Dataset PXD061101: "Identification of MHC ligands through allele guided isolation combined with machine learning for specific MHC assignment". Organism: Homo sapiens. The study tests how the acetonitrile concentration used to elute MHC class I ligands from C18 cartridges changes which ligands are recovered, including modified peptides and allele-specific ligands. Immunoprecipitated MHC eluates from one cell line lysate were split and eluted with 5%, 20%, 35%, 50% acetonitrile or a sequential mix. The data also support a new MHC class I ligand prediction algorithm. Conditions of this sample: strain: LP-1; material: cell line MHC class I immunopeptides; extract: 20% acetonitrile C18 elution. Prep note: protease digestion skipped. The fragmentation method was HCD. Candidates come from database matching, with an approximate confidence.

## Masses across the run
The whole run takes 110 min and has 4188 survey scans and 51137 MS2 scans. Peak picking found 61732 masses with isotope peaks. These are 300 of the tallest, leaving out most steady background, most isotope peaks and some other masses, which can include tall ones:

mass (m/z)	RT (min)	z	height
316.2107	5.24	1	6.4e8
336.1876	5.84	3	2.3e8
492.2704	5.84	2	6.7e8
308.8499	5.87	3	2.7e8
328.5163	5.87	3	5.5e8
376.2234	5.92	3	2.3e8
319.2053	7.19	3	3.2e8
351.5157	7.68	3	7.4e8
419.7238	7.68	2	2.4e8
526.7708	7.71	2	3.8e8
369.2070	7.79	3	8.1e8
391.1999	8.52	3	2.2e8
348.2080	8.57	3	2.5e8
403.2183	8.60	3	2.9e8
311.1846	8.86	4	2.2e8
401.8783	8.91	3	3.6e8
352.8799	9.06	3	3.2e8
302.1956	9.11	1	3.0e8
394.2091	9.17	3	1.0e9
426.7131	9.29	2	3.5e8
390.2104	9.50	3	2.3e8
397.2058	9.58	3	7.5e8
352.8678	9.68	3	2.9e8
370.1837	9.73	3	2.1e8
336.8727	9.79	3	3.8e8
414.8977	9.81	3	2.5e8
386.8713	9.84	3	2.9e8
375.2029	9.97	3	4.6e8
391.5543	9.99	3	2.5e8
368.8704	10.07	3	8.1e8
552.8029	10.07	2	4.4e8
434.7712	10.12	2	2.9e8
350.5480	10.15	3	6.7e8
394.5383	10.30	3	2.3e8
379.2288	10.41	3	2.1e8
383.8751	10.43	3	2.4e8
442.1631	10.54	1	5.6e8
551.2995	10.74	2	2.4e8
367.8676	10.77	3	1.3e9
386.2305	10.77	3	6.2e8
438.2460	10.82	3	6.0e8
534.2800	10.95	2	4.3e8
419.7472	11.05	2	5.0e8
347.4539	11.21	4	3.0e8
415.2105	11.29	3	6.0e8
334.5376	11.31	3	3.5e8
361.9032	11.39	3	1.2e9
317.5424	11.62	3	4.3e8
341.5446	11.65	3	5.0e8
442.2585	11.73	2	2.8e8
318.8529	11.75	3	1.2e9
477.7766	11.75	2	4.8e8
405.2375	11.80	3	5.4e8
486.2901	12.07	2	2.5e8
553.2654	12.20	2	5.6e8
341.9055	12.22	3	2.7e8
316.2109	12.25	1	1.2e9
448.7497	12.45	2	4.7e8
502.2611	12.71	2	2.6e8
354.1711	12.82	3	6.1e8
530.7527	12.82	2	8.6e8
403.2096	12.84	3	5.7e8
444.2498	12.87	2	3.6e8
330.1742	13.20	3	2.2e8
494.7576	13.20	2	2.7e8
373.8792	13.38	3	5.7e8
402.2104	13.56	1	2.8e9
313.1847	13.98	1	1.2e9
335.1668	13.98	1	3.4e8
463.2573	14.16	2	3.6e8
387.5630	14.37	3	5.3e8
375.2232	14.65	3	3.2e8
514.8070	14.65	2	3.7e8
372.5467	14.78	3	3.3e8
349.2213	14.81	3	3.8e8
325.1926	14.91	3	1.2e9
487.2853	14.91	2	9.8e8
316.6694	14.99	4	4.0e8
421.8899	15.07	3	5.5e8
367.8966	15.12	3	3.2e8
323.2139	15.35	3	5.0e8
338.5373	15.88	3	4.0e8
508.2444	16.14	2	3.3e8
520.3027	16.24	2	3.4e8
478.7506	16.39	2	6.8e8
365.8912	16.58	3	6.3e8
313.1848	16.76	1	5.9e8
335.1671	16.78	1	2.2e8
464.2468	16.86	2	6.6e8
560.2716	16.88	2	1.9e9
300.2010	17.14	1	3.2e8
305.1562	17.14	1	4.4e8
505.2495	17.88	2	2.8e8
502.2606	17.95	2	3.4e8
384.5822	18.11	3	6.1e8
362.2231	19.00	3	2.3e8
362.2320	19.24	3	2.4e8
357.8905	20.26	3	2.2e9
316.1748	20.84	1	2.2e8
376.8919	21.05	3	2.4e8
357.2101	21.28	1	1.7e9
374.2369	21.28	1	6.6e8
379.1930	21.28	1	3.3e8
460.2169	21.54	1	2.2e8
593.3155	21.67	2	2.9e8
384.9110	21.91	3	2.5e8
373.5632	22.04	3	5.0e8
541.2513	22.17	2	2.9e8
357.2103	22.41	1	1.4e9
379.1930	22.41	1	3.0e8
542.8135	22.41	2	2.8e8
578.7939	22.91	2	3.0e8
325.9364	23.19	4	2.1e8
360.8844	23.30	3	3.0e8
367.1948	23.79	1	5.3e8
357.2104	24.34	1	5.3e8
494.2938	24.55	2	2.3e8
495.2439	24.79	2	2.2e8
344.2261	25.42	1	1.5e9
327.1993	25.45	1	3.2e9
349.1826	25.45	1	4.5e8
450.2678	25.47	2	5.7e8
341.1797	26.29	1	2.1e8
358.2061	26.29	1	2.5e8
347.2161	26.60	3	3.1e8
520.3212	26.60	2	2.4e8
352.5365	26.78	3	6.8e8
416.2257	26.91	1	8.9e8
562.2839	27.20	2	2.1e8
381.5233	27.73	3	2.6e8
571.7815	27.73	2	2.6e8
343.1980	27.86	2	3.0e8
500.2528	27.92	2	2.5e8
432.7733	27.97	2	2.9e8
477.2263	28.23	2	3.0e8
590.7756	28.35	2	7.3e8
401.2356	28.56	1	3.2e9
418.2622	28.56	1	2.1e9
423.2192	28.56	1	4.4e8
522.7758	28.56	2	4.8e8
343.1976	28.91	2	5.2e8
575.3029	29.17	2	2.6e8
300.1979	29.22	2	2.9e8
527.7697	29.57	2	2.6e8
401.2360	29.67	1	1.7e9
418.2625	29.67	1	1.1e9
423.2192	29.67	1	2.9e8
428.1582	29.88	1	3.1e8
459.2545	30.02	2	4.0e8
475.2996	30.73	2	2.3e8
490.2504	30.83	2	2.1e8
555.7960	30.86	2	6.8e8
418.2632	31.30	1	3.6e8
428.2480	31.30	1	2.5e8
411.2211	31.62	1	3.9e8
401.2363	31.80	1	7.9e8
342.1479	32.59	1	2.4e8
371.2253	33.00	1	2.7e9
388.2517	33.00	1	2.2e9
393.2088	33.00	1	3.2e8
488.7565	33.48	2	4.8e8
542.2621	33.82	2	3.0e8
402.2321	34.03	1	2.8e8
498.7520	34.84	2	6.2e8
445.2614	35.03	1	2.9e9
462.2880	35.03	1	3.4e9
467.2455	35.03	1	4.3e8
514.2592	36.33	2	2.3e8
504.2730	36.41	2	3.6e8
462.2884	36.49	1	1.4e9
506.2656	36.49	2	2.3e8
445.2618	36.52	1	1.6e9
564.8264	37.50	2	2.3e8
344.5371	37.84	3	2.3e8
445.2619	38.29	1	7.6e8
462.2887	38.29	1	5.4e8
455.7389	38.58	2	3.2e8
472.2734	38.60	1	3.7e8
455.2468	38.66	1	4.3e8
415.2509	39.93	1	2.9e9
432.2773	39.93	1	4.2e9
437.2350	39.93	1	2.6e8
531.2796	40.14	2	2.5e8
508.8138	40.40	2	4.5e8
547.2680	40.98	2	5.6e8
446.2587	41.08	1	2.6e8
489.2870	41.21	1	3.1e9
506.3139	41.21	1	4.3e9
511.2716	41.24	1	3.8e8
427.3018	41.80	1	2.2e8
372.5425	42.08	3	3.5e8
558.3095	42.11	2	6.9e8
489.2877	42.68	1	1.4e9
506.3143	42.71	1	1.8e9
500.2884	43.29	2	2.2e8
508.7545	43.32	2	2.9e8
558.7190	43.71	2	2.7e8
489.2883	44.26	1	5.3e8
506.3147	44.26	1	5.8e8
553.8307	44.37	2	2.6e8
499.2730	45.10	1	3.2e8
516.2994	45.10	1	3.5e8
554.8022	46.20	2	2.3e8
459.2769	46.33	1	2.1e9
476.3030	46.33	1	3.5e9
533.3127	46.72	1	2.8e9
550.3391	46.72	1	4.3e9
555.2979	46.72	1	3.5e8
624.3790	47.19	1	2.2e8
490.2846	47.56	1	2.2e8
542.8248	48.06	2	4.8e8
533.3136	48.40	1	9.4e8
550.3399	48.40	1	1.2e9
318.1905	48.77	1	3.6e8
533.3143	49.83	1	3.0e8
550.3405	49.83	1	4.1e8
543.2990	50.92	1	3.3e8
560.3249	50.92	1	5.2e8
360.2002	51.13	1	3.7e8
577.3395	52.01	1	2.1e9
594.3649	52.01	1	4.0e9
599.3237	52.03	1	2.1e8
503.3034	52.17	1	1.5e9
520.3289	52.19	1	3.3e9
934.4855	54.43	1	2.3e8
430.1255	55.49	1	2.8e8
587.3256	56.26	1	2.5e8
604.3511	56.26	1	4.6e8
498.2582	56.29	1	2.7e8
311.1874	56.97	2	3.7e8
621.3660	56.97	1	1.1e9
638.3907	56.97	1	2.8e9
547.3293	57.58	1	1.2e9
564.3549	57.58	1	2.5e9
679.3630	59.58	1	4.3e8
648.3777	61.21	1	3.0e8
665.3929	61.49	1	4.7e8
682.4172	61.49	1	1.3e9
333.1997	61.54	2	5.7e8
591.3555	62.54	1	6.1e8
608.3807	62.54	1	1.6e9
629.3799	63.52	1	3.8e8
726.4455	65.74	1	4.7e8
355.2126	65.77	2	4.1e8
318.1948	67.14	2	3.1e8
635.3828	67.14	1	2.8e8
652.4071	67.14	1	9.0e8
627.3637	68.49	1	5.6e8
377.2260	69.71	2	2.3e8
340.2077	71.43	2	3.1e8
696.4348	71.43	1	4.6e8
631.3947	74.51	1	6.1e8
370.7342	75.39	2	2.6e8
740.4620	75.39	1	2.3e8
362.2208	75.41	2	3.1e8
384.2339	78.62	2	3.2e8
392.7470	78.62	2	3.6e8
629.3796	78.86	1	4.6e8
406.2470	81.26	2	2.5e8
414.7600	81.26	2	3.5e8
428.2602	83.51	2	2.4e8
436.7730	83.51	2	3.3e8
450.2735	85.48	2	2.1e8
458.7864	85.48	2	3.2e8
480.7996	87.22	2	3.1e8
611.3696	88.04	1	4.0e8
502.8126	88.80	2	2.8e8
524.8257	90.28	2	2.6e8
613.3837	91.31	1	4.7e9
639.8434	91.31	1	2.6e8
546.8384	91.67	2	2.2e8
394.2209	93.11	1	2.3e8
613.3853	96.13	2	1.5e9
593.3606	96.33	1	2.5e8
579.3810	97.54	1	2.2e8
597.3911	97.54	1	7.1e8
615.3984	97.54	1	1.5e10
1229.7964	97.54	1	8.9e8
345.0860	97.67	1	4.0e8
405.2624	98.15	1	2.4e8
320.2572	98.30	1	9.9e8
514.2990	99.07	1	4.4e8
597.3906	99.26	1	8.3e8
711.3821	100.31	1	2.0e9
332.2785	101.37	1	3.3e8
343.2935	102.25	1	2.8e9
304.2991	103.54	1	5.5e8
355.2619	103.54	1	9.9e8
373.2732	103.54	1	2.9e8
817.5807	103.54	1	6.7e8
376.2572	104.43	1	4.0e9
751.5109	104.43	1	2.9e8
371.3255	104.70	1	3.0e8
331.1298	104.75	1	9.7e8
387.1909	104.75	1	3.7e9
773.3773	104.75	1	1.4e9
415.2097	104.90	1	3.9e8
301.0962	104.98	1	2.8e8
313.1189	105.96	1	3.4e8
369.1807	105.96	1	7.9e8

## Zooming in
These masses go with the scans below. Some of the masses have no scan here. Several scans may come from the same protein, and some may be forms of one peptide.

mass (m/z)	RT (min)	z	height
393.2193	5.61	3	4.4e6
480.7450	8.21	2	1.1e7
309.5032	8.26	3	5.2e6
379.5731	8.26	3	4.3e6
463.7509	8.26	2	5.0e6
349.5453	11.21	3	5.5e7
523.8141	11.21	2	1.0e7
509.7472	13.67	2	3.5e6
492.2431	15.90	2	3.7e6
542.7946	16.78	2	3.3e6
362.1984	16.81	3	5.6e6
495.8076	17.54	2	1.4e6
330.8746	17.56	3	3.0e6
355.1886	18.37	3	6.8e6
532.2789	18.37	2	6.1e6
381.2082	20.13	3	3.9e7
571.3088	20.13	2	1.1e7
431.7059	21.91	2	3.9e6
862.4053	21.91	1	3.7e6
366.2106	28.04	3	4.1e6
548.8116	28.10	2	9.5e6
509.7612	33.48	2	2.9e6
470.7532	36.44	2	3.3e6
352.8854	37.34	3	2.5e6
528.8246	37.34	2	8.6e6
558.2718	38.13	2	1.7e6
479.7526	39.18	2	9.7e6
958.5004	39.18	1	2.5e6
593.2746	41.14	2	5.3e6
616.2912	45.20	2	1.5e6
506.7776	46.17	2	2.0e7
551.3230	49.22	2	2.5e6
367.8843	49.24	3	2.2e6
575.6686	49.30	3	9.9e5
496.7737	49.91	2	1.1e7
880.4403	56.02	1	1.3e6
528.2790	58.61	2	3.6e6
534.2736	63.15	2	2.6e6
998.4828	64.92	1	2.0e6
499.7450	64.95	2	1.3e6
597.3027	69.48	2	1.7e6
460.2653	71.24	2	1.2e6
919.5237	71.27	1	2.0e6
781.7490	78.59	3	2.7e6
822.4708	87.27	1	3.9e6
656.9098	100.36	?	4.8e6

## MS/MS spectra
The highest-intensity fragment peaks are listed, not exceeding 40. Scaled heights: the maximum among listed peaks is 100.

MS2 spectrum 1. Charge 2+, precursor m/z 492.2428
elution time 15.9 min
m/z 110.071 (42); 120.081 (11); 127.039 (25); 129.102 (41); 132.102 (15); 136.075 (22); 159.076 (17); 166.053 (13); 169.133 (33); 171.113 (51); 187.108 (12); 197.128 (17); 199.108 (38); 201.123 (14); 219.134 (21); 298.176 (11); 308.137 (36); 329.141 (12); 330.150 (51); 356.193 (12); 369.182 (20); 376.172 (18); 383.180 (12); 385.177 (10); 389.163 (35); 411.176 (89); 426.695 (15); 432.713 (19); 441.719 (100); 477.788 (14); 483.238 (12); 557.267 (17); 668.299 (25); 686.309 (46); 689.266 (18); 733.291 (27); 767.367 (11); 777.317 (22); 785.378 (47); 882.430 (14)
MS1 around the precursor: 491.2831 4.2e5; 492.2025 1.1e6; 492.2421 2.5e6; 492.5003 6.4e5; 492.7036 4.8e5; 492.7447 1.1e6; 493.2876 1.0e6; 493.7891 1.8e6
Peptide candidates:
#1 TPVENSHSL	high
From: Protein NPAT (NPAT, Q14207)
Matched peaks:
132.102,y1
219.134,y2
356.193,y3
557.267,y5
686.309,y6
785.378,y7
882.430,y8
441.719,y8^2+
199.108,b2
298.176,b3
383.180,b7^2+
426.695,b8^2+
201.123,y2-H2O
668.299,y6-H2O
767.367,y7-H2O
432.713,y8-H2O^2+
171.113,a2
483.238,precursor-H2O^2+
169.133,internal PV-CO
197.128,internal PV
110.071,imm(H)

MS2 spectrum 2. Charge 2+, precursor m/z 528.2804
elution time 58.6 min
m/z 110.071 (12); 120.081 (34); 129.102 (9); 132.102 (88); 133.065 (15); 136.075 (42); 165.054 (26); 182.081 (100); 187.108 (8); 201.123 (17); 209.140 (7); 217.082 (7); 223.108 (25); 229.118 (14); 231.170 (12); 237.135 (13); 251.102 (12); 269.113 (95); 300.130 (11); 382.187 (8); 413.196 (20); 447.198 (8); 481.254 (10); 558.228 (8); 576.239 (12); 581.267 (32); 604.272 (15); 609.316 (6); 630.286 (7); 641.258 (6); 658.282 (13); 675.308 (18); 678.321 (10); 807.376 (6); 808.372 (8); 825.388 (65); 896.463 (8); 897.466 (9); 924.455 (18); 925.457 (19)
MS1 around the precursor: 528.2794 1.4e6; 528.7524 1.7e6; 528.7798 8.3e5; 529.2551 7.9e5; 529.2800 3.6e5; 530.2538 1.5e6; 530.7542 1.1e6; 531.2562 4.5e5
Peptide candidates:
#1 FPHVQTDVL	high
From: AP-4 complex subunit beta-1 (AP4B1, Q9Y6B7)
Matched peaks:
132.102,y1
231.170,y2
382.187,b3
481.254,b4
609.316,b5
825.388,b7
413.196,b7^2+
924.455,b8
807.376,b7-H2O
896.463,a8
678.321,internal PHVQTD
110.071,imm(H)
120.081,imm(F)
897.466,a8 13C
925.457,b8 13C

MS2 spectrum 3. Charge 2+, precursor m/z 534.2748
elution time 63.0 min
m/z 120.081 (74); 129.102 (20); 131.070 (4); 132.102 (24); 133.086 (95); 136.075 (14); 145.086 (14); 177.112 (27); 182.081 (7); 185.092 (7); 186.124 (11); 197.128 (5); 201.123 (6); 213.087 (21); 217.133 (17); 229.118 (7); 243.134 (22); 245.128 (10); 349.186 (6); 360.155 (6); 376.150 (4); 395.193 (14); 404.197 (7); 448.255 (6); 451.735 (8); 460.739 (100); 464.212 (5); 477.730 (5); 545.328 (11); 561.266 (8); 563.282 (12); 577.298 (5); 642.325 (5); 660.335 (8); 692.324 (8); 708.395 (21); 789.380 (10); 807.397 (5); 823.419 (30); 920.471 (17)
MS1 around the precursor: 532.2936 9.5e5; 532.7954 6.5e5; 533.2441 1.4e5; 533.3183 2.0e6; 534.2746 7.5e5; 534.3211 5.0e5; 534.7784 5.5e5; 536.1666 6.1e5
Peptide candidates:
#1 FPDYGKVEL	high
From: Tensin-3 (TNS3, Q68CZ2)
Matched peaks:
132.102,y1
545.328,y5
708.395,y6
823.419,y7
920.471,y8
460.739,y8^2+
245.128,b2
360.155,b3
807.397,b7
243.134,y2-H2O
451.735,y8-H2O^2+
217.133,a2
185.092,internal PD-CO
186.124,internal GK
201.123,internal VE-CO
213.087,internal PD
229.118,internal VE
349.186,internal YGK
376.150,internal PDY
448.255,internal YGKV
464.212,internal DYGK
561.266,internal PDYGK
660.335,internal PDYGKV
120.081,imm(F)
136.075,imm(Y)

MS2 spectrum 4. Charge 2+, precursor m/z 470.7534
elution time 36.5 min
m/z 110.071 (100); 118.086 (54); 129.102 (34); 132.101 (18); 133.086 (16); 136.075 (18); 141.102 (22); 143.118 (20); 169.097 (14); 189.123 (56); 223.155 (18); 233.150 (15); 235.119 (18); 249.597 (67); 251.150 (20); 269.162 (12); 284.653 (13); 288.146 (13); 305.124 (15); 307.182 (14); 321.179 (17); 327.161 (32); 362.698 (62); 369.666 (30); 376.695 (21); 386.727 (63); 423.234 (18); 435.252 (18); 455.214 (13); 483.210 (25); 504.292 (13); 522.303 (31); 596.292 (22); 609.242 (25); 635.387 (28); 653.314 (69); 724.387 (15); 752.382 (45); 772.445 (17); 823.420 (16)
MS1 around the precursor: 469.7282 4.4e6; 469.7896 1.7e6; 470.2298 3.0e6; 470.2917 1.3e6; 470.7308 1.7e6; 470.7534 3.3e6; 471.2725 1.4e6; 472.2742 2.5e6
Peptide candidates:
#1 [Gln->pyro-Glu]-QPHHIGVAV	fairly high
From: Nuclear factor 1 C-type (NFIC, P08651)
Matched peaks:
118.086,y1
189.123,y2
483.210,b4
596.292,b5
653.314,b6
327.161,b6^2+
752.382,b7
376.695,b7^2+
823.420,b8
455.214,a4
724.387,a7
110.071,imm(H)

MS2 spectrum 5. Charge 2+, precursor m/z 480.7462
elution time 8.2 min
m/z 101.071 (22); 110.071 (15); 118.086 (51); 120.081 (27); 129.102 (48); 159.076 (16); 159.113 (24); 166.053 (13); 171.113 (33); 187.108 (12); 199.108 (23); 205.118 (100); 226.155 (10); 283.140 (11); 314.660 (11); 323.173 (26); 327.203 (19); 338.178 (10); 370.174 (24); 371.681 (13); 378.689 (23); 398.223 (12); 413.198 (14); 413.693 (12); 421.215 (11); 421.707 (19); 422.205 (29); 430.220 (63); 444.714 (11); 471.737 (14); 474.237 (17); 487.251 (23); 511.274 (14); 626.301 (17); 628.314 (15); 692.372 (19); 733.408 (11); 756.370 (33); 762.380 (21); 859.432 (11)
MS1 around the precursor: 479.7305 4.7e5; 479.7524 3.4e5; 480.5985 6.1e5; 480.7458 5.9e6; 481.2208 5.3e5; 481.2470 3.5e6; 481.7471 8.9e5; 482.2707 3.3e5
Peptide candidates:
#1 TPKM[Oxidation]PGQSV	high
From: Protein ELYS (AHCTF1, Q8WYP5)
Matched peaks:
118.086,y1
205.118,y2
487.251,y5
762.380,y7
859.432,y8
430.220,y8^2+
199.108,b2
327.203,b3
474.237,b4
628.314,b6
314.660,b6^2+
756.370,b7
378.689,b7^2+
422.205,b8^2+
187.108,y2-H2O
398.223,y8-CH4SO^2+
421.215,y8-H2O^2+
421.707,y8-NH3^2+
692.372,b7-CH4SO
370.174,b7-NH3^2+
413.198,b8-H2O^2+
413.693,b8-NH3^2+
171.113,a2
471.737,precursor-H2O^2+
226.155,internal PK
283.140,internal PGQ
101.071,imm(Q)

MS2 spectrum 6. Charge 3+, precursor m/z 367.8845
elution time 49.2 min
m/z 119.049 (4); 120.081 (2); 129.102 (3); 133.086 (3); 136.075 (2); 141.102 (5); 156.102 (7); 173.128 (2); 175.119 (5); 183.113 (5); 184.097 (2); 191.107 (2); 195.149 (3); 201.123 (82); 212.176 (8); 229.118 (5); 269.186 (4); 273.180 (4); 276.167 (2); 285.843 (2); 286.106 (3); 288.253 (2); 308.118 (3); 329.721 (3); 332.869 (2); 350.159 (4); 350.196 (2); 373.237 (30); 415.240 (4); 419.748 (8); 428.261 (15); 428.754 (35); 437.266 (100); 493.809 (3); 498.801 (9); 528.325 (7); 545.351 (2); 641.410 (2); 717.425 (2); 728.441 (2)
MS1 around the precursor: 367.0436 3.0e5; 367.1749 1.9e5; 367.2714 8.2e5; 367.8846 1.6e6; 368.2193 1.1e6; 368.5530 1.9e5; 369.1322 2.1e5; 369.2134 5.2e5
Peptide candidates:
#1 DIQSILRTR	high
From: Ladinin-1 (LAD1, O00515)
Matched peaks:
175.119,y1
276.167,y2
545.351,y4
273.180,y4^2+
329.721,y5^2+
373.237,y6^2+
437.266,y7^2+
493.809,y8^2+
229.118,b2
415.240,y3-NH3
528.325,y4-NH3
641.410,y5-NH3
728.441,y6-NH3
428.261,y7-H2O^2+
428.754,y7-NH3^2+
201.123,a2

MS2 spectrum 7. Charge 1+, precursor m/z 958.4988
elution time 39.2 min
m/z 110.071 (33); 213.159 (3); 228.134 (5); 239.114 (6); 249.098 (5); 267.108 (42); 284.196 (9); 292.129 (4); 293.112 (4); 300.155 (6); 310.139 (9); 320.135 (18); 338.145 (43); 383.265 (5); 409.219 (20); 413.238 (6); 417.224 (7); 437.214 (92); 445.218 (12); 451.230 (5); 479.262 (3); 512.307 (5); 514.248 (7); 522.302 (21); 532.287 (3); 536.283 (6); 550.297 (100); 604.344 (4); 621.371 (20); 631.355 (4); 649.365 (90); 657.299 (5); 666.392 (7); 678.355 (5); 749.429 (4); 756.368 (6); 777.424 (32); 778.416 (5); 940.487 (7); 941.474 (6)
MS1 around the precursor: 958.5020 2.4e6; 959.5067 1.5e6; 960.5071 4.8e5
Peptide candidates:
#1 HEAVLVQY	high
From: UDP-galactose translocator (SLC35A2, P78381)
Matched peaks:
310.139,y2
267.108,b2
338.145,b3
437.214,b4
550.297,b5
649.365,b6
777.424,b7
292.129,y2-H2O
532.287,b5-H2O
631.355,b6-H2O
239.114,a2
409.219,a4
522.302,a5
621.371,a6
749.429,a7
940.487,precursor-H2O
941.474,precursor-NH3
213.159,internal VL
228.134,internal VQ
284.196,internal AVL
300.155,internal EAV
383.265,internal AVLV
413.238,internal EAVL
110.071,imm(H)

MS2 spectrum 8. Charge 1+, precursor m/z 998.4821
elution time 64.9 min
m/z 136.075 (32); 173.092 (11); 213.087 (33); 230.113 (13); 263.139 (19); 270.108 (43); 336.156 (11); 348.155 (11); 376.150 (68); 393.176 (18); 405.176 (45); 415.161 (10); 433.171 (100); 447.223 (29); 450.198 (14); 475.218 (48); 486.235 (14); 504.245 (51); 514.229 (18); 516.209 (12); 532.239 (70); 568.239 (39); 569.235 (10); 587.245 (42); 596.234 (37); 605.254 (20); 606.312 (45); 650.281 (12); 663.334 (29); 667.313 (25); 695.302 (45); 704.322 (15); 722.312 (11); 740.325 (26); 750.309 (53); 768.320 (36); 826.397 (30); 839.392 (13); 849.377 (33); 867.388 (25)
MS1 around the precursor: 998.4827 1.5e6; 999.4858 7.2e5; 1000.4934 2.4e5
Peptide candidates:
#1 TAYGPDYVL	high
From: Histone deacetylase 8 (HDAC8, Q9BY41)
Matched peaks:
606.312,y5
663.334,y6
826.397,y7
173.092,b2
336.156,b3
393.176,b4
605.254,b6
768.320,b7
867.388,b8
587.245,b6-H2O
750.309,b7-H2O
849.377,b8-H2O
740.325,a7
839.392,a8
270.108,internal GPD
376.150,internal PDY
433.171,internal YGPD
475.218,internal PDYV
136.075,imm(Y)

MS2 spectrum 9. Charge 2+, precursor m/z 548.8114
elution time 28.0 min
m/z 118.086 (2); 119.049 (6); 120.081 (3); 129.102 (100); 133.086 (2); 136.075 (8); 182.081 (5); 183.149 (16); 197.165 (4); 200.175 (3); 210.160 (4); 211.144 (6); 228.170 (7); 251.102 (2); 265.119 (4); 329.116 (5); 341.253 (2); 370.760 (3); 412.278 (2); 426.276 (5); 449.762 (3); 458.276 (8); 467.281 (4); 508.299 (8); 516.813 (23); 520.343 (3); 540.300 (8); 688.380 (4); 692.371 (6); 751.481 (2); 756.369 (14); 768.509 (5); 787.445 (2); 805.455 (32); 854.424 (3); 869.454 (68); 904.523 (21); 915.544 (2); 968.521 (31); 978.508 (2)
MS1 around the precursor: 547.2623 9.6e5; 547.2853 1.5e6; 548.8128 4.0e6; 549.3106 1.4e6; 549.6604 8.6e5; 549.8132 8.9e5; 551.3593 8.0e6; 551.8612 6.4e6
Peptide candidates:
#1 KVLSRALM[Oxidation]Y	high
From: Probable E3 ubiquitin-protein ligase HECTD4 (HECTD4, Q9Y4D8)
Matched peaks:
182.081,y1
329.116,y2
756.369,y6
869.454,y7
968.521,y8
228.170,b2
341.253,b3
768.509,b7
915.544,b8
458.276,b8^2+
265.119,y2-CH4SO
692.371,y6-CH4SO
805.455,y7-CH4SO
904.523,y8-CH4SO
210.160,b2-H2O
211.144,b2-NH3
751.481,b7-NH3
449.762,b8-NH3^2+
200.175,a2
516.813,precursor-CH4SO^2+
540.300,precursor-NH3^2+
136.075,imm(Y)

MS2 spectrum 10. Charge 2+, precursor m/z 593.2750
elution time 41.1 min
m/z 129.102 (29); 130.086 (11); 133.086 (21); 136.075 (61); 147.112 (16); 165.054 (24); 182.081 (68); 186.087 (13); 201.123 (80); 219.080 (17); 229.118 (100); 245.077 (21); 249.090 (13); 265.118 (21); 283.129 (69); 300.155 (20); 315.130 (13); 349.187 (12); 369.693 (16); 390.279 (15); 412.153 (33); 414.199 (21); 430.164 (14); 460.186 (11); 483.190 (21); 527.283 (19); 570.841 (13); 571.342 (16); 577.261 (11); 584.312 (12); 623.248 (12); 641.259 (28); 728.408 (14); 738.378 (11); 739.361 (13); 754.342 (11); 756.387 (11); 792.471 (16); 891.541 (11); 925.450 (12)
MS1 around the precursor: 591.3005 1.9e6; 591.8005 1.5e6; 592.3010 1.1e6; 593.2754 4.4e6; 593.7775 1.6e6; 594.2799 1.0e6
Peptide candidates:
#1 VEANLGTAM[Oxidation]TY	high
From: RWD domain-containing protein 4 (RWDD4, Q6NW29)
Matched peaks:
182.081,y1
283.129,y2
430.164,y3
229.118,b2
300.155,b3
414.199,b4
527.283,b5
756.387,b8
265.118,y2-H2O
412.153,y3-H2O
483.190,y4-H2O
641.259,y6-H2O
754.342,y7-H2O
738.378,b8-H2O
739.361,b8-NH3
201.123,a2
186.087,internal AN
219.080,internal AM[Oxidation]
249.090,internal M[Oxidation]T
315.130,internal EAN
136.075,imm(Y)

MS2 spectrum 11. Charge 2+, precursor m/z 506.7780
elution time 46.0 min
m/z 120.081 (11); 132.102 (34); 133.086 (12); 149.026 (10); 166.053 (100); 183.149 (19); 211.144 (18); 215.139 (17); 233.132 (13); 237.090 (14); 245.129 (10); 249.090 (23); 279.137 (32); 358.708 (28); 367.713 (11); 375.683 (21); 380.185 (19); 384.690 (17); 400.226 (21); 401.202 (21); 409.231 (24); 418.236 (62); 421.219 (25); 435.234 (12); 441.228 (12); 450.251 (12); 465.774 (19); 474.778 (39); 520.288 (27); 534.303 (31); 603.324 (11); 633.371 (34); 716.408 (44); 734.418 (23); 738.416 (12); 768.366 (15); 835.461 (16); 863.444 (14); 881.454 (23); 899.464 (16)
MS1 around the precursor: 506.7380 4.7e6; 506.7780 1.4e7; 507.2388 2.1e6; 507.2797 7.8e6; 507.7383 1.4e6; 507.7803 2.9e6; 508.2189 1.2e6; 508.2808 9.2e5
Peptide candidates:
#1 LPSHVVTM[Oxidation]L	high
From: Citrate synthase, mitochondrial (CS, O75390)
Matched peaks:
132.102,y1
279.137,y2
380.185,y3
899.464,y8
211.144,b2
435.234,b4
534.303,b5
633.371,b6
734.418,b7
367.713,b7^2+
881.454,b8
441.228,b8^2+
215.139,y2-CH4SO
738.416,y7-CH4SO
835.461,y8-CH4SO
716.408,b7-H2O
358.708,b7-H2O^2+
863.444,b8-H2O
183.149,a2
474.778,precursor-CH4SO^2+
249.090,internal TM[Oxidation]
421.219,internal PSHV
520.288,internal PSHVV

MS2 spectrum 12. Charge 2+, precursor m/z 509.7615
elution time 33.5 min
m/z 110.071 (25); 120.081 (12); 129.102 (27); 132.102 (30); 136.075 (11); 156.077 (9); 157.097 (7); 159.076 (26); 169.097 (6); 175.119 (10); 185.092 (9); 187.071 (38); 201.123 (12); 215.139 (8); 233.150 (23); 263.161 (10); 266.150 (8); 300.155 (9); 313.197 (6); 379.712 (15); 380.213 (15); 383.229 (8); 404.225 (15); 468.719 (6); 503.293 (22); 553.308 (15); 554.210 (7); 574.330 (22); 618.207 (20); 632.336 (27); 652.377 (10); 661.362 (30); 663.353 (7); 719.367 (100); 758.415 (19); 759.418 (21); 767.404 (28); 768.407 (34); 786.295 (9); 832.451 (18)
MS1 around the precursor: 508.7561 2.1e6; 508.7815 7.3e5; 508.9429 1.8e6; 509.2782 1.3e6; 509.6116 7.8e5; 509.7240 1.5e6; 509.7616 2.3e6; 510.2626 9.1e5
Peptide candidates:
#1 DALSEVTQR	high
From: Kelch repeat and BTB domain-containing protein 2 (KBTBD2, Q8IY47)
Matched peaks:
175.119,y1
404.225,y3
503.293,y4
632.336,y5
719.367,y6
832.451,y7
187.071,b2
300.155,b3
159.076,a2

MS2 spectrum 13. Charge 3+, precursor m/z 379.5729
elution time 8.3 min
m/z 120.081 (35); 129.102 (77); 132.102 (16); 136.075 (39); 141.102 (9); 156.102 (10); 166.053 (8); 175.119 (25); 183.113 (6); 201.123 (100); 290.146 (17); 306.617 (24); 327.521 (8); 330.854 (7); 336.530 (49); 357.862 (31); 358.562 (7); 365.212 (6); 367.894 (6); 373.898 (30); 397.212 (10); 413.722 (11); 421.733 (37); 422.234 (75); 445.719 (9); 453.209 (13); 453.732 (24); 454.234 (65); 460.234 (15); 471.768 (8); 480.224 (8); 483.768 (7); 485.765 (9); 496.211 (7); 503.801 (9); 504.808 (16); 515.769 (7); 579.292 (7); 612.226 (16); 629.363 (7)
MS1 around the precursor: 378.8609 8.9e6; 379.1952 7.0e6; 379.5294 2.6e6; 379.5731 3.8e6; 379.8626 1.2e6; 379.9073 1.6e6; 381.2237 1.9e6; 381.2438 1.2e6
Peptide candidates:
#1 KYKDKIKTL	fairly high
From: Transport and Golgi organization protein 1 homolog (MIA3, Q5JRA6)
Matched peaks:
132.102,y1
504.808,y8^2+
373.898,precursor-NH3^3+
136.075,imm(Y)

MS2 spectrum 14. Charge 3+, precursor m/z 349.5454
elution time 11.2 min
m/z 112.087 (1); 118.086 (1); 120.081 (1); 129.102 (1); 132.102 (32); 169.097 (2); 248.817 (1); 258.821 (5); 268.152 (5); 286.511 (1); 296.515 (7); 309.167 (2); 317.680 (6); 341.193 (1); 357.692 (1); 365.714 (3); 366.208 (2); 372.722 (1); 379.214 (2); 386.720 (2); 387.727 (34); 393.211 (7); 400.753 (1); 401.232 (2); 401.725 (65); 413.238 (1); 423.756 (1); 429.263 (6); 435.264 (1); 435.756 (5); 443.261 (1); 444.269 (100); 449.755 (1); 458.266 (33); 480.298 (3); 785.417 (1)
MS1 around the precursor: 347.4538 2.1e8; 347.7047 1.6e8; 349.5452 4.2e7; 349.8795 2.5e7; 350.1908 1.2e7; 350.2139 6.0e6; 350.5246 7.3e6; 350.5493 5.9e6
Peptide candidates:
#1 SPRHRPALL	high
From: G protein-regulated inducer of neurite outgrowth 3 (GPRIN3, Q6ZVF9)
Matched peaks:
132.102,y1
480.298,y8^2+
341.193,b3
317.680,b5^2+
366.208,b6^2+
401.725,b7^2+
458.266,b8^2+
309.167,b5-NH3^2+
357.692,b6-NH3^2+
785.417,b7-NH3
393.211,b7-NH3^2+
449.755,b8-NH3^2+
169.097,internal PA
112.087,imm(R-NH3)

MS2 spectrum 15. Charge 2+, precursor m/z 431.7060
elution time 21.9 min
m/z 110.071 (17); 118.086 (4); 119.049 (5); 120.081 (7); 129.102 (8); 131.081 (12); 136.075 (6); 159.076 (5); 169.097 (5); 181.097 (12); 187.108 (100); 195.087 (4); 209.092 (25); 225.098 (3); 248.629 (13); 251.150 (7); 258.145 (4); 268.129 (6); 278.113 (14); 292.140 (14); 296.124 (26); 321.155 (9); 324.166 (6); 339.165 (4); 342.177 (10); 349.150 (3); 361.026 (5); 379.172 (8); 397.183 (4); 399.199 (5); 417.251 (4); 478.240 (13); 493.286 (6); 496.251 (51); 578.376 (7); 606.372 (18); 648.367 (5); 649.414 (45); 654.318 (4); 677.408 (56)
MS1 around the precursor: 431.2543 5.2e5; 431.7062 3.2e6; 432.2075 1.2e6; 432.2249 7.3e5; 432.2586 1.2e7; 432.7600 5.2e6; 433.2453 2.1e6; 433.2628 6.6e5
Peptide candidates:
#1 [Gln->pyro-Glu]-QPSAPGHSV	high
From: Myocardin-related transcription factor B (MRTFB, Q9ULH7)
Matched peaks:
118.086,y1
342.177,y3
399.199,y4
496.251,y5
248.629,y5^2+
654.318,y7
209.092,b2
296.124,b3
187.108,y2-H2O
324.166,y3-H2O
478.240,y5-H2O
278.113,b3-H2O
349.150,b4-H2O
181.097,a2
268.129,a3
131.081,internal SA-CO
159.076,internal SA
169.097,internal AP
195.087,internal GH
225.098,internal HS
292.140,internal PGH
379.172,internal PGHS
110.071,imm(H)

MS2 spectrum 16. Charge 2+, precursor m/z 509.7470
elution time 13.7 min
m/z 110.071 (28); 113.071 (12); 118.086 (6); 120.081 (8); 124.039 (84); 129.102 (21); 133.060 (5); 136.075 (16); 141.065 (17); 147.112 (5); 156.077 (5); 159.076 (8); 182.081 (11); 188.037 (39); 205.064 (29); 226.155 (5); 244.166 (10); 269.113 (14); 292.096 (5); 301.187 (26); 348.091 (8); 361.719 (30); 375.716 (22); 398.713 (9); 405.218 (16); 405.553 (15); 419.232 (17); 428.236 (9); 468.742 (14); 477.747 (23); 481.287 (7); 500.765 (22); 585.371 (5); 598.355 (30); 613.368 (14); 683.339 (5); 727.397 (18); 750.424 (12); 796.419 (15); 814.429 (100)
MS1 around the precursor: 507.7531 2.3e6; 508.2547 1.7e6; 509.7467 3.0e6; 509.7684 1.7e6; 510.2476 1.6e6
Peptide candidates:
#1 GM[Oxidation]SESPIGPK	high
From: Tensin-3 (TNS3, Q68CZ2)
Matched peaks:
147.112,y1
244.166,y2
301.187,y3
598.355,y6
727.397,y7
814.429,y8
205.064,b2
292.096,b3
129.102,y1-H2O
226.155,y2-H2O
796.419,y8-H2O
398.713,y8-H2O^2+
141.065,b2-CH4SO
477.747,precursor-CH4SO^2+

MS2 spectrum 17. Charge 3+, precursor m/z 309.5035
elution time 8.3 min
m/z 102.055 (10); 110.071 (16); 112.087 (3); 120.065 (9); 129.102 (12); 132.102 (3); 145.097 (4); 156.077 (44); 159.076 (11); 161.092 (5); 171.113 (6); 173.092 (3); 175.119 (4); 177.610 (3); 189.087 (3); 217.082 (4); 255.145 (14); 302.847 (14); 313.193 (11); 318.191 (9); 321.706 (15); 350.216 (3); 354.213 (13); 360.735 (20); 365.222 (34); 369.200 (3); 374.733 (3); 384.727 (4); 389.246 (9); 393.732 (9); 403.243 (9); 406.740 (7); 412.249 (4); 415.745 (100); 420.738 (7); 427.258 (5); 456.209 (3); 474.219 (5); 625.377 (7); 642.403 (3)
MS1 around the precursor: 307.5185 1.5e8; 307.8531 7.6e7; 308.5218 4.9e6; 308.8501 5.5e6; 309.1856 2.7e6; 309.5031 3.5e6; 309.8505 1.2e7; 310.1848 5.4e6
Peptide candidates:
#1 DEKTVVVH	high
From: Phosphoinositide-3-kinase-interacting protein 1 (PIK3IP1, Q96FE7)
Matched peaks:
156.077,y1
255.145,y2
354.213,y3
177.610,y3^2+
474.219,b4
456.209,b4-H2O
217.082,a2
102.055,imm(E)
110.071,imm(H)

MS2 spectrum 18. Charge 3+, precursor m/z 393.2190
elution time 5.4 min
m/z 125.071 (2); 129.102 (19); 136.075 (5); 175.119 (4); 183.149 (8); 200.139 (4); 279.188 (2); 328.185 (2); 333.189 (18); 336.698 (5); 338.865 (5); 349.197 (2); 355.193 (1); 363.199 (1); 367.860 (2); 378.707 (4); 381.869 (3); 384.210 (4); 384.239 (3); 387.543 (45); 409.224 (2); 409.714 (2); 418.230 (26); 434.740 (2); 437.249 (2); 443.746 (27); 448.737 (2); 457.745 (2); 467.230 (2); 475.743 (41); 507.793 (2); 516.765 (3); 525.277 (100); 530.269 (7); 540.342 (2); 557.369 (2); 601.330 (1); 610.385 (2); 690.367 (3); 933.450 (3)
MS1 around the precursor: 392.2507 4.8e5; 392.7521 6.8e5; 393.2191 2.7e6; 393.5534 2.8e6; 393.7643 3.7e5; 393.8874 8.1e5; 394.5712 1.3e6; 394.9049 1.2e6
Peptide candidates: unidentified

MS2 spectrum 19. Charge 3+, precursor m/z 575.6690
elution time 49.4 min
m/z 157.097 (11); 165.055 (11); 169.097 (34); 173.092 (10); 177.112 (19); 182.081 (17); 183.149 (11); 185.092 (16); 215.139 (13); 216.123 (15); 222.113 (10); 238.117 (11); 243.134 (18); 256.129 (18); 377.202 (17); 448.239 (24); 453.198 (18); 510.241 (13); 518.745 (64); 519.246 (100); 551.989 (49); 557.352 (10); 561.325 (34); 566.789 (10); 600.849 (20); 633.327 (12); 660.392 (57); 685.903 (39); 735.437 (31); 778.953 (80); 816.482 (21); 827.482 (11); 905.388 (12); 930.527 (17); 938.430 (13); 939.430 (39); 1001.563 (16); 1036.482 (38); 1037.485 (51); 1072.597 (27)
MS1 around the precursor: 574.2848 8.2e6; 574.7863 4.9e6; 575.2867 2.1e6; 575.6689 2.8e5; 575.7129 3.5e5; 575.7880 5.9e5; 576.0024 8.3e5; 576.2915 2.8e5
Peptide candidates:
#1 APSVGIKAANGVVLATEK	high
From: Proteasome subunit alpha type-2 (PSMA2, P25787)
Matched peaks:
377.202,y3
448.239,y4
561.325,y5
660.392,y6
816.482,y8
930.527,y9
1001.563,y10
1072.597,y11
600.849,y12^2+
685.903,y14^2+
735.437,y15^2+
778.953,y16^2+
827.482,y17^2+
551.989,y17^3+
169.097,b2
256.129,b3
238.117,b3-H2O
157.097,internal VG
173.092,internal AT
185.092,internal PS

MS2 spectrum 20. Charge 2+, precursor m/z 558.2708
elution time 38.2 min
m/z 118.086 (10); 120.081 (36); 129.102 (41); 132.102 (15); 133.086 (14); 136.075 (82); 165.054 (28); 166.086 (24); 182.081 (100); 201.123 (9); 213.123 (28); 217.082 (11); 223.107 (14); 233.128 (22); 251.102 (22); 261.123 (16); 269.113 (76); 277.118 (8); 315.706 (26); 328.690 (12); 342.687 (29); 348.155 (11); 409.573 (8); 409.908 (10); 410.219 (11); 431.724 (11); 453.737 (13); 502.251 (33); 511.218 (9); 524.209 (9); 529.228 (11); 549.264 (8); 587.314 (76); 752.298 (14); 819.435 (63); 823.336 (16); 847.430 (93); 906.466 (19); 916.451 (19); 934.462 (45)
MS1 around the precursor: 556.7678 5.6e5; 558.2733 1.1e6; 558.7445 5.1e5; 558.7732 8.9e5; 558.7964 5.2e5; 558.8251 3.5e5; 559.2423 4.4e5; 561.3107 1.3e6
Peptide candidates:
#1 SERTLPYSY	high
From: Protocadherin gamma-B3 (PCDHGB3, Q9Y5G1)
Matched peaks:
182.081,y1
269.113,y2
529.228,y4
217.082,b2
587.314,b5
342.687,b6^2+
847.430,b7
934.462,b8
251.102,y2-H2O
511.218,y4-H2O
916.451,b8-H2O
819.435,a7
906.466,a8
549.264,precursor-H2O^2+
233.128,internal PY-CO
261.123,internal PY
348.155,internal PYS
136.075,imm(Y)

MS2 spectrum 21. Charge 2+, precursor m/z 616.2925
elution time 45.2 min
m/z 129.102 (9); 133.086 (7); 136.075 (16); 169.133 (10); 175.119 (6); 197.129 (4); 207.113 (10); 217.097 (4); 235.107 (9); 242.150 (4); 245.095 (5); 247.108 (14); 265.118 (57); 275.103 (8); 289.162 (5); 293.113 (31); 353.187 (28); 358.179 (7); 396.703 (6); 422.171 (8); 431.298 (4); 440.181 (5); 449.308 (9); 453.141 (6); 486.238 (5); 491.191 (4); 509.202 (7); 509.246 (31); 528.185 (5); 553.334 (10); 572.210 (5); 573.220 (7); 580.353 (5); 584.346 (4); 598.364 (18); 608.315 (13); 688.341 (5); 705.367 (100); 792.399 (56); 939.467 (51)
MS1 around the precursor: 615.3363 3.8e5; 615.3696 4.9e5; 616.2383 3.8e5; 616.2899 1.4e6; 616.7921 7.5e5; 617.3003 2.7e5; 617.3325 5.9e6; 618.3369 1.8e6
Peptide candidates:
#1 EYFSPVGYNR	high
From: Glutamate receptor ionotropic, NMDA 2A (GRIN2A, Q12879) (or a close relative)
Matched peaks:
175.119,y1
289.162,y2
509.246,y4
608.315,y5
705.367,y6
353.187,y6^2+
792.399,y7
396.703,y7^2+
939.467,y8
293.113,b2
440.181,b3
688.341,y6-NH3
275.103,b2-H2O
422.171,b3-H2O
509.202,b4-H2O
265.118,a2
169.133,internal PV-CO
197.129,internal PV
207.113,internal FS-CO
217.097,internal FS-H2O
235.107,internal FS
136.075,imm(Y)

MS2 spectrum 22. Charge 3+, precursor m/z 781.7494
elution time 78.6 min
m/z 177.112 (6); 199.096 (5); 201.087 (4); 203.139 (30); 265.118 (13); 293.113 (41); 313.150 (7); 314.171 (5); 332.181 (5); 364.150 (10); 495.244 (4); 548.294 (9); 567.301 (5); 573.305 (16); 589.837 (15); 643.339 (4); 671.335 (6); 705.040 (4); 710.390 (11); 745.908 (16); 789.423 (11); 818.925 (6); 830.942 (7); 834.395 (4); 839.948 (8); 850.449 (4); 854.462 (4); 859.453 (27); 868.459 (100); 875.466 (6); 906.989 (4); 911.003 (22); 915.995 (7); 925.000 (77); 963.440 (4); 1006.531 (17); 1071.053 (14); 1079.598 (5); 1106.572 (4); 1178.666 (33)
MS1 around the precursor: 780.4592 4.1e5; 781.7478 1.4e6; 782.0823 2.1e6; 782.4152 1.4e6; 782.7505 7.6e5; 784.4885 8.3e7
Peptide candidates:
#1 YTAKGLFRAAVPSGASTGIYEAL	fairly high
#2 FTSKGLFRAAVPSGASTGIYEAL	very low
More than one peptide fits the precursor and some of the fragments.
From: Gamma-enolase (ENO2, P09104)
Matched peaks (top candidate):
203.139,y2
332.181,y3
495.244,y4
265.118,b2
1079.598,b10
1178.666,b11
589.837,b11^2+
710.390,b14^2+
745.908,b15^2+
789.423,b16^2+
839.948,b17^2+
868.459,b18^2+
925.000,b19^2+
1006.531,b20^2+
1071.053,b21^2+
1106.572,b22^2+
314.171,y3-H2O
830.942,b17-H2O^2+
859.453,b18-H2O^2+
915.995,b19-H2O^2+
201.087,internal EA
293.113,internal YE
313.150,internal PSGA
364.150,internal YEA

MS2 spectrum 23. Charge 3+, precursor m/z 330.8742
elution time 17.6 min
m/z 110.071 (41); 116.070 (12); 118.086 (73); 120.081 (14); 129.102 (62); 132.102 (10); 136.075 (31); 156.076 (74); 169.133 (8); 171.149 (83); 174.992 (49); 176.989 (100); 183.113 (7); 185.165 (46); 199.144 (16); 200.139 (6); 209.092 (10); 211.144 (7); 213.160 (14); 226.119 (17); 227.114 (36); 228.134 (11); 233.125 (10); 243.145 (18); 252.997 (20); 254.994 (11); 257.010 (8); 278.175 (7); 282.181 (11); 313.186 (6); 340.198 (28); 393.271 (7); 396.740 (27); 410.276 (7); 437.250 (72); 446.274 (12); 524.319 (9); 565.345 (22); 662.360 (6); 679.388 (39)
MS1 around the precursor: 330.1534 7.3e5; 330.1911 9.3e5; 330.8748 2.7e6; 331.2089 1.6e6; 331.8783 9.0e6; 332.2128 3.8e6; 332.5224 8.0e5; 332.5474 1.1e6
Peptide candidates:
#1 VVINKPIAH	high
From: AP-4 complex subunit beta-1 (AP4B1, Q9Y6B7)
Matched peaks:
156.076,y1
227.114,y2
340.198,y3
437.250,y4
565.345,y5
679.388,y6
396.740,y7^2+
446.274,y8^2+
199.144,b2
662.360,y6-NH3
171.149,a2
185.165,internal VI-CO
200.139,internal IN-CO
211.144,internal PI
213.160,internal VI
228.134,internal IN
243.145,internal NK
282.181,internal PIA
410.276,internal KPIA
110.071,imm(H)

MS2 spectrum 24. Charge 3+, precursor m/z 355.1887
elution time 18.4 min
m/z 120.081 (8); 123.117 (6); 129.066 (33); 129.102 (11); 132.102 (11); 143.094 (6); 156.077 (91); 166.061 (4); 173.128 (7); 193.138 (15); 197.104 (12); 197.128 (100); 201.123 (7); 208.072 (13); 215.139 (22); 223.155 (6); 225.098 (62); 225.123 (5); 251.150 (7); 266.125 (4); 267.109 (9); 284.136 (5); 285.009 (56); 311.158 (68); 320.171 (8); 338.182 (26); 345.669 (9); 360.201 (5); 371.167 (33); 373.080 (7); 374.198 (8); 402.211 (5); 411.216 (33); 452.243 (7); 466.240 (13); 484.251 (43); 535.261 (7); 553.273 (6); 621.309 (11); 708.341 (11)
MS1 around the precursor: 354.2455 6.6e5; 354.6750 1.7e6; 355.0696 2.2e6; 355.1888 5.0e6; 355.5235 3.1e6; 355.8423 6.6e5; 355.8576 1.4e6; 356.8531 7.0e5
Peptide candidates:
#1 EIISHISQH	high
From: Structural maintenance of chromosomes flexible hinge domain-containing protein 1 (SMCHD1, A6NHR9)
Matched peaks:
156.077,y1
284.136,y2
371.167,y3
484.251,y4
621.309,y5
311.158,y5^2+
708.341,y6
411.216,y7^2+
266.125,y2-H2O
267.109,y2-NH3
466.240,y4-H2O
345.669,y6-H2O^2+
402.211,y7-H2O^2+
225.123,b2-H2O
215.139,a2
173.128,internal IS-CO
197.104,internal SH-CO
201.123,internal IS
223.155,internal HI-CO
225.098,internal SH
251.150,internal HI
320.171,internal ISH-H2O
338.182,internal ISH

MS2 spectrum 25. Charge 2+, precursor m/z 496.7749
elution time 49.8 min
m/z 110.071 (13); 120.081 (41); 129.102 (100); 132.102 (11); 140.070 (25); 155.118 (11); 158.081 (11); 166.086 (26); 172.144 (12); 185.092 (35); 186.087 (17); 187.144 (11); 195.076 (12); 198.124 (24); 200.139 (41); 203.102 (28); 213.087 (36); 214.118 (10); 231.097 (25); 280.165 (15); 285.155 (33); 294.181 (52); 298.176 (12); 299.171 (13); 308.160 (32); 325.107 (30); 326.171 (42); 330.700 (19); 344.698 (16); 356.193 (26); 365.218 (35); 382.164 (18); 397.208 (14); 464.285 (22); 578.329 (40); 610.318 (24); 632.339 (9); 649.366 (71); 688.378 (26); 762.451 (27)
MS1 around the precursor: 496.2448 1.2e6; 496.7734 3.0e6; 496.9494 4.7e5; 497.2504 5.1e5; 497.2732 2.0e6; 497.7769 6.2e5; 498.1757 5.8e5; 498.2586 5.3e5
Peptide candidates:
#1 ETIANVAKF	high
From: Outer dynein arm-docking complex subunit 2 (ODAD2, Q5T2S8)
Matched peaks:
166.086,y1
294.181,y2
365.218,y3
464.285,y4
578.329,y5
649.366,y6
762.451,y7
231.097,b2
632.339,y6-NH3
213.087,b2-H2O
326.171,b3-H2O
397.208,b4-H2O
610.318,b6-H2O
203.102,a2
172.144,internal AK-CO
186.087,internal AN
200.139,internal AK
214.118,internal NV
285.155,internal ANV
299.171,internal IAN
356.193,internal ANVA
120.081,imm(F)

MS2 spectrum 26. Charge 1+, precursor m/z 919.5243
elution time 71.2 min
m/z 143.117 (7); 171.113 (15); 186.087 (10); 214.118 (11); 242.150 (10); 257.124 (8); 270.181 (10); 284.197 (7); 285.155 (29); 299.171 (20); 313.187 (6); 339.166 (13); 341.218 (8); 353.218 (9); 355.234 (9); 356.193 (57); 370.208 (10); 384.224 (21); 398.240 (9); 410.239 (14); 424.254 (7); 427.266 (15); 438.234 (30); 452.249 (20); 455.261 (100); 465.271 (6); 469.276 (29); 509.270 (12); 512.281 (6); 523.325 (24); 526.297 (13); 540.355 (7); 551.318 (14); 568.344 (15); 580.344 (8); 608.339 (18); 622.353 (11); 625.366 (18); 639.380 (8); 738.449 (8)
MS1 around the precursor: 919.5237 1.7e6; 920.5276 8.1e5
Peptide candidates:
#1 AVVNAIGLY	high
From: Rho guanine nucleotide exchange factor 1 (ARHGEF1, Q92888)
Matched peaks:
465.271,y4
171.113,b2
270.181,b3
384.224,b4
455.261,b5
568.344,b6
625.366,b7
738.449,b8
438.234,b5-NH3
551.318,b6-NH3
608.339,b7-NH3
143.117,a2
427.266,a5
186.087,internal NA
214.118,internal VN
242.150,internal AIG
284.197,internal IGL
285.155,internal VNA
299.171,internal NAI
313.187,internal VVN
355.234,internal AIGL
356.193,internal NAIG
398.240,internal VNAI

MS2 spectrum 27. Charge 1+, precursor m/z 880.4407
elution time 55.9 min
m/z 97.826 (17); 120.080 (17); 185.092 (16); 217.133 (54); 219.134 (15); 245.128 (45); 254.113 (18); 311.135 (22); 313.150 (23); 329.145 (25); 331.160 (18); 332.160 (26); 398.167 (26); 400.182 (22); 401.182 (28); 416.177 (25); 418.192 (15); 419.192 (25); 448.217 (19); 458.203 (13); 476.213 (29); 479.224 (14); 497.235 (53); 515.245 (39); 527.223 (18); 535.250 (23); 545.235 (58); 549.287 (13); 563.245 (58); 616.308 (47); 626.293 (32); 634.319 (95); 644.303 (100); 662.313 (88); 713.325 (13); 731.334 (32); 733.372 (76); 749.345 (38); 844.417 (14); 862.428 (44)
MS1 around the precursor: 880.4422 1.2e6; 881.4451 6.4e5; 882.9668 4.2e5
Peptide candidates:
#1 FPSSGSVSL	high
From: Protection of telomeres protein 1 (POT1, Q9NUX5)
Matched peaks:
219.134,y2
549.287,y6
733.372,y8
245.128,b2
332.160,b3
419.192,b4
476.213,b5
563.245,b6
662.313,b7
749.345,b8
401.182,b4-H2O
458.203,b5-H2O
545.235,b6-H2O
644.303,b7-H2O
731.334,b8-H2O
217.133,a2
448.217,a5
535.250,a6
634.319,a7
862.428,precursor-H2O
185.092,internal PS
329.145,internal PSSG
331.160,internal SGSV
416.177,internal PSSGS
515.245,internal PSSGSV
120.080,imm(F)

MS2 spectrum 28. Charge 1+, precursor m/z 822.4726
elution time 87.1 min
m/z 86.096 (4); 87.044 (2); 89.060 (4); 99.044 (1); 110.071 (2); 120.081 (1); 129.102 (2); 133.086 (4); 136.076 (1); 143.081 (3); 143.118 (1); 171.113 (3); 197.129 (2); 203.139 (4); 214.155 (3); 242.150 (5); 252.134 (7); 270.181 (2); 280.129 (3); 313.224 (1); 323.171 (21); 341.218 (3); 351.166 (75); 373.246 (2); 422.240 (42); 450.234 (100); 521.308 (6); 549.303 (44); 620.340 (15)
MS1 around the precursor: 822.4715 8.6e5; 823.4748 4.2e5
Peptide candidates:
#1 [Gln->pyro-Glu]-QPAAVVAAL	high
From: Probable helicase senataxin (SETX, Q7Z333)
Matched peaks:
203.139,y2
373.246,y4
280.129,b3
351.166,b4
450.234,b5
549.303,b6
620.340,b7
252.134,a3
323.171,a4
422.240,a5
521.308,a6
143.081,internal AA
143.118,internal AV-CO
171.113,internal AV
242.150,internal AAV
270.181,internal AVV
341.218,internal AAVV
86.096,imm(L/I)

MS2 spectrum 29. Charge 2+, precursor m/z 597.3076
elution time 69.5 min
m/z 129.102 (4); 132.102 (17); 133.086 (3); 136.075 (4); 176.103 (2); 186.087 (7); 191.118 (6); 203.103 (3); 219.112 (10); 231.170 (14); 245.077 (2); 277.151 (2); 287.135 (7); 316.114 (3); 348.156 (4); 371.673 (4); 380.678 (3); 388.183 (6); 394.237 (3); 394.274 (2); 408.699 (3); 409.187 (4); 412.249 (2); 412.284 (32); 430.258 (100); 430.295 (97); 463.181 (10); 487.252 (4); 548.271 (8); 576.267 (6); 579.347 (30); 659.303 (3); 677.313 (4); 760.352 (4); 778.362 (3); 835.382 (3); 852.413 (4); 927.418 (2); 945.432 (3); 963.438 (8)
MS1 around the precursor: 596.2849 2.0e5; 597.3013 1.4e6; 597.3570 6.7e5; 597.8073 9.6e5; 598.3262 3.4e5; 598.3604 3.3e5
Peptide candidates:
#1 FAEDITTGQVL	high
From: Nuclear pore membrane glycoprotein 210 (NUP210, Q8TEM1)
Matched peaks:
132.102,y1
231.170,y2
219.112,b2
348.156,b3
463.181,b4
576.267,b5
677.313,b6
778.362,b7
835.382,b8
963.438,b9
659.303,b6-H2O
760.352,b7-H2O
945.432,b9-H2O
191.118,a2
548.271,a5
287.135,internal TGQ
316.114,internal AED
388.183,internal TTGQ

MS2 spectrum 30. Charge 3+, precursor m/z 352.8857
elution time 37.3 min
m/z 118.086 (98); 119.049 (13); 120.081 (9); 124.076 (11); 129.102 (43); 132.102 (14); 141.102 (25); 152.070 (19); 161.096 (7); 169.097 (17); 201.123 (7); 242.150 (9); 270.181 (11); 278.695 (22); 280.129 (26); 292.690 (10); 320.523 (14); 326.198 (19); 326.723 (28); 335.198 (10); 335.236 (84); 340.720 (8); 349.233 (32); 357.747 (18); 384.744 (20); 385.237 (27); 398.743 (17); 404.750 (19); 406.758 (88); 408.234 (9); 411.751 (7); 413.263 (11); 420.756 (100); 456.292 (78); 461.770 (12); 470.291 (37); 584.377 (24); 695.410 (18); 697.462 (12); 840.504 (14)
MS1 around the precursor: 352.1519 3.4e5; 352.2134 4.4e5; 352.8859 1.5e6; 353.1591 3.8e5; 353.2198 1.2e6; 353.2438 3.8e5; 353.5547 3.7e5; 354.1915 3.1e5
Peptide candidates:
#1 KVKDILQNV	high
From: ATP-dependent DNA helicase Q1 (RECQL, P46063)
Matched peaks:
118.086,y1
584.377,b5
292.690,b5^2+
697.462,b6
349.233,b6^2+
413.263,b7^2+
340.720,b6-NH3^2+
404.750,b7-NH3^2+
461.770,b8-NH3^2+

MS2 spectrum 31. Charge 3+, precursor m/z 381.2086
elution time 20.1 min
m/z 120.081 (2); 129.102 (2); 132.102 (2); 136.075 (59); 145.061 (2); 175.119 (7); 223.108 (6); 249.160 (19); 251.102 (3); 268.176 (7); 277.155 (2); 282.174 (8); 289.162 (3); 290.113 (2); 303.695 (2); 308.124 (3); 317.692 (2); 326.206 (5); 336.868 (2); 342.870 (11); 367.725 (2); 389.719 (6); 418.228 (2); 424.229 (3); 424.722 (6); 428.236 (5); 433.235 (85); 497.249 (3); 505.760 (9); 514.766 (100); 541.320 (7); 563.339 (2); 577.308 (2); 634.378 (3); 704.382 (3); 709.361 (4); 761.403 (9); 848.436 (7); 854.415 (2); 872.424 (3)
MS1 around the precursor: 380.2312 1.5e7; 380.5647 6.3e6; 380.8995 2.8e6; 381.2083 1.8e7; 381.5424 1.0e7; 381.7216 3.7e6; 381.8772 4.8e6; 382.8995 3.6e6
Peptide candidates:
#1 IYSGYIRNR	high
From: Structural maintenance of chromosomes flexible hinge domain-containing protein 1 (SMCHD1, A6NHR9)
Matched peaks:
175.119,y1
289.162,y2
389.719,y6^2+
433.235,y7^2+
514.766,y8^2+
277.155,b2
428.236,y3-NH3
541.320,y4-NH3
704.382,y5-NH3
761.403,y6-NH3
848.436,y7-NH3
424.229,y7-H2O^2+
424.722,y7-NH3^2+
505.760,y8-H2O^2+
418.228,b7-H2O^2+
249.160,a2
145.061,internal SG
223.108,internal YS-CO
251.102,internal YS
290.113,internal YSG-H2O
308.124,internal YSG
136.075,imm(Y)

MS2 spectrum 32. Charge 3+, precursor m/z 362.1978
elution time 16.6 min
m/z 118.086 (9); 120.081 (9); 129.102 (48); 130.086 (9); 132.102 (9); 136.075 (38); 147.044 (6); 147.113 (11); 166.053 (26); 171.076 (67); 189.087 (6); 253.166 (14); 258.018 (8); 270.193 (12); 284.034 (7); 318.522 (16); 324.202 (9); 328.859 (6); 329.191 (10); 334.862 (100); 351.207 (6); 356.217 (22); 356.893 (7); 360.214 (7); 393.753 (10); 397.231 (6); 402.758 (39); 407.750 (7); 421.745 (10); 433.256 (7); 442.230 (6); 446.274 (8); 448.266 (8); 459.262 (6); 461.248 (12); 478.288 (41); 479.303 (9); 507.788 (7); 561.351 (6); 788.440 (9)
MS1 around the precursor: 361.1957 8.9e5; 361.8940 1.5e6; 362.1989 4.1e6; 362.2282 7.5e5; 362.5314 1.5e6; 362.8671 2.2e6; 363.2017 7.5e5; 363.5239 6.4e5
Peptide candidates:
#1 LRYKGTLSM[Oxidation]	high
From: Nonsense-mediated mRNA decay factor SMG9 (SMG9, Q9H0W8)
Matched peaks:
166.053,y1
270.193,b2
433.256,b3
561.351,b4
360.214,b6^2+
189.087,y2-CH4SO
253.166,b2-NH3
351.207,b6-H2O^2+
407.750,b7-H2O^2+
136.075,imm(Y)

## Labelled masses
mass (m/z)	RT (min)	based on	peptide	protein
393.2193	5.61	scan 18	no label	-
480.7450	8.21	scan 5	TPKM[Oxidation]PGQSV	AHCTF1
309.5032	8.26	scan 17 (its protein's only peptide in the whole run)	DEKTVVVH	PIK3IP1 (rests on one peptide)
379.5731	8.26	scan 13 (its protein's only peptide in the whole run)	KYKDKIKTL	MIA3 (rests on one peptide)
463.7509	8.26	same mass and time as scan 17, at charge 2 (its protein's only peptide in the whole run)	DEKTVVVH	PIK3IP1 (rests on one peptide)
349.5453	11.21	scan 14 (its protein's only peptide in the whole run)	SPRHRPALL	GPRIN3 (rests on one peptide)
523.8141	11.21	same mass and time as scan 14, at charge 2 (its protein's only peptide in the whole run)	SPRHRPALL	GPRIN3 (rests on one peptide)
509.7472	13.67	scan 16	GM[Oxidation]SESPIGPK	TNS3
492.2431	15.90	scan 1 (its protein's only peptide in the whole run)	TPVENSHSL	NPAT (rests on one peptide)
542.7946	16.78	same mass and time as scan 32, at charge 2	LRYKGTLSM[Oxidation]	SMG9
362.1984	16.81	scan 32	LRYKGTLSM[Oxidation]	SMG9
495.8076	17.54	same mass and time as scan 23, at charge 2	VVINKPIAH	AP4B1
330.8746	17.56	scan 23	VVINKPIAH	AP4B1
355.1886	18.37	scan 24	EIISHISQH	SMCHD1
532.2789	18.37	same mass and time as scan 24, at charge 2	EIISHISQH	SMCHD1
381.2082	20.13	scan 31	IYSGYIRNR	SMCHD1
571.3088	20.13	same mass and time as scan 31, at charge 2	IYSGYIRNR	SMCHD1
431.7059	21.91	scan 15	[Gln->pyro-Glu]-QPSAPGHSV	MRTFB
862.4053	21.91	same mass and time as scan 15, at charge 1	[Gln->pyro-Glu]-QPSAPGHSV	MRTFB
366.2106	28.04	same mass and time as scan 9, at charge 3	KVLSRALM[Oxidation]Y	HECTD4
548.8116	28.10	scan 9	KVLSRALM[Oxidation]Y	HECTD4
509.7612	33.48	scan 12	DALSEVTQR	KBTBD2
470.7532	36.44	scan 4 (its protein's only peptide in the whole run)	[Gln->pyro-Glu]-QPHHIGVAV	NFIC (rests on one peptide)
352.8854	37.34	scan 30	KVKDILQNV	RECQL
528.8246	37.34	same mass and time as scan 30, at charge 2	KVKDILQNV	RECQL
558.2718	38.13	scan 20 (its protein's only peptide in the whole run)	SERTLPYSY	PCDHGB3 (rests on one peptide)
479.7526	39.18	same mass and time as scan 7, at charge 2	HEAVLVQY	SLC35A2
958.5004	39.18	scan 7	HEAVLVQY	SLC35A2
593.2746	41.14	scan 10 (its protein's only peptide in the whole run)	VEANLGTAM[Oxidation]TY	RWDD4 (rests on one peptide)
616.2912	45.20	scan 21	EYFSPVGYNR	GRIN2A (or a close relative)
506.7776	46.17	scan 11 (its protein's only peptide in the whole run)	LPSHVVTM[Oxidation]L	CS (rests on one peptide)
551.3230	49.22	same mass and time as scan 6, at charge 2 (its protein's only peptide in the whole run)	DIQSILRTR	LAD1 (rests on one peptide)
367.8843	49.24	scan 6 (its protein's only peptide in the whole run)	DIQSILRTR	LAD1 (rests on one peptide)
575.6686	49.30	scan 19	APSVGIKAANGVVLATEK	PSMA2
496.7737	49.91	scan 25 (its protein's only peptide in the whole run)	ETIANVAKF	ODAD2 (rests on one peptide)
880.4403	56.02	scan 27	FPSSGSVSL	POT1
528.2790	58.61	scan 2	FPHVQTDVL	AP4B1
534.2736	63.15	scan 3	FPDYGKVEL	TNS3
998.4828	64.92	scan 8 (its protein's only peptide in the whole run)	TAYGPDYVL	HDAC8 (rests on one peptide)
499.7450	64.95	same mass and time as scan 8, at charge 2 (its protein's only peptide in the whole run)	TAYGPDYVL	HDAC8 (rests on one peptide)
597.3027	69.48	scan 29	FAEDITTGQVL	NUP210
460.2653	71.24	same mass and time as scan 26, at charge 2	AVVNAIGLY	ARHGEF1
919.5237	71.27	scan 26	AVVNAIGLY	ARHGEF1
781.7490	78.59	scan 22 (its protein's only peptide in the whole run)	YTAKGLFRAAVPSGASTGIYEAL	ENO2 (rests on one peptide)
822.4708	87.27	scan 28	[Gln->pyro-Glu]-QPAAVVAAL	SETX
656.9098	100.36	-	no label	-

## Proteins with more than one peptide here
- Scans 2 and 23: 2 peptides of AP-4 complex subunit beta-1 (AP4B1, Q9Y6B7). These scans cover residues 193-201 and 266-274 of its 739 residues.
- Scans 3 and 16: 2 peptides of Tensin-3 (TNS3, Q68CZ2). These scans cover residues 288-296 and 897-906 of its 1445 residues.
- Scans 24 and 31: 2 peptides of Structural maintenance of chromosomes flexible hinge domain-containing protein 1 (SMCHD1, A6NHR9). These scans cover residues 282-290 and 760-768 of its 2005 residues.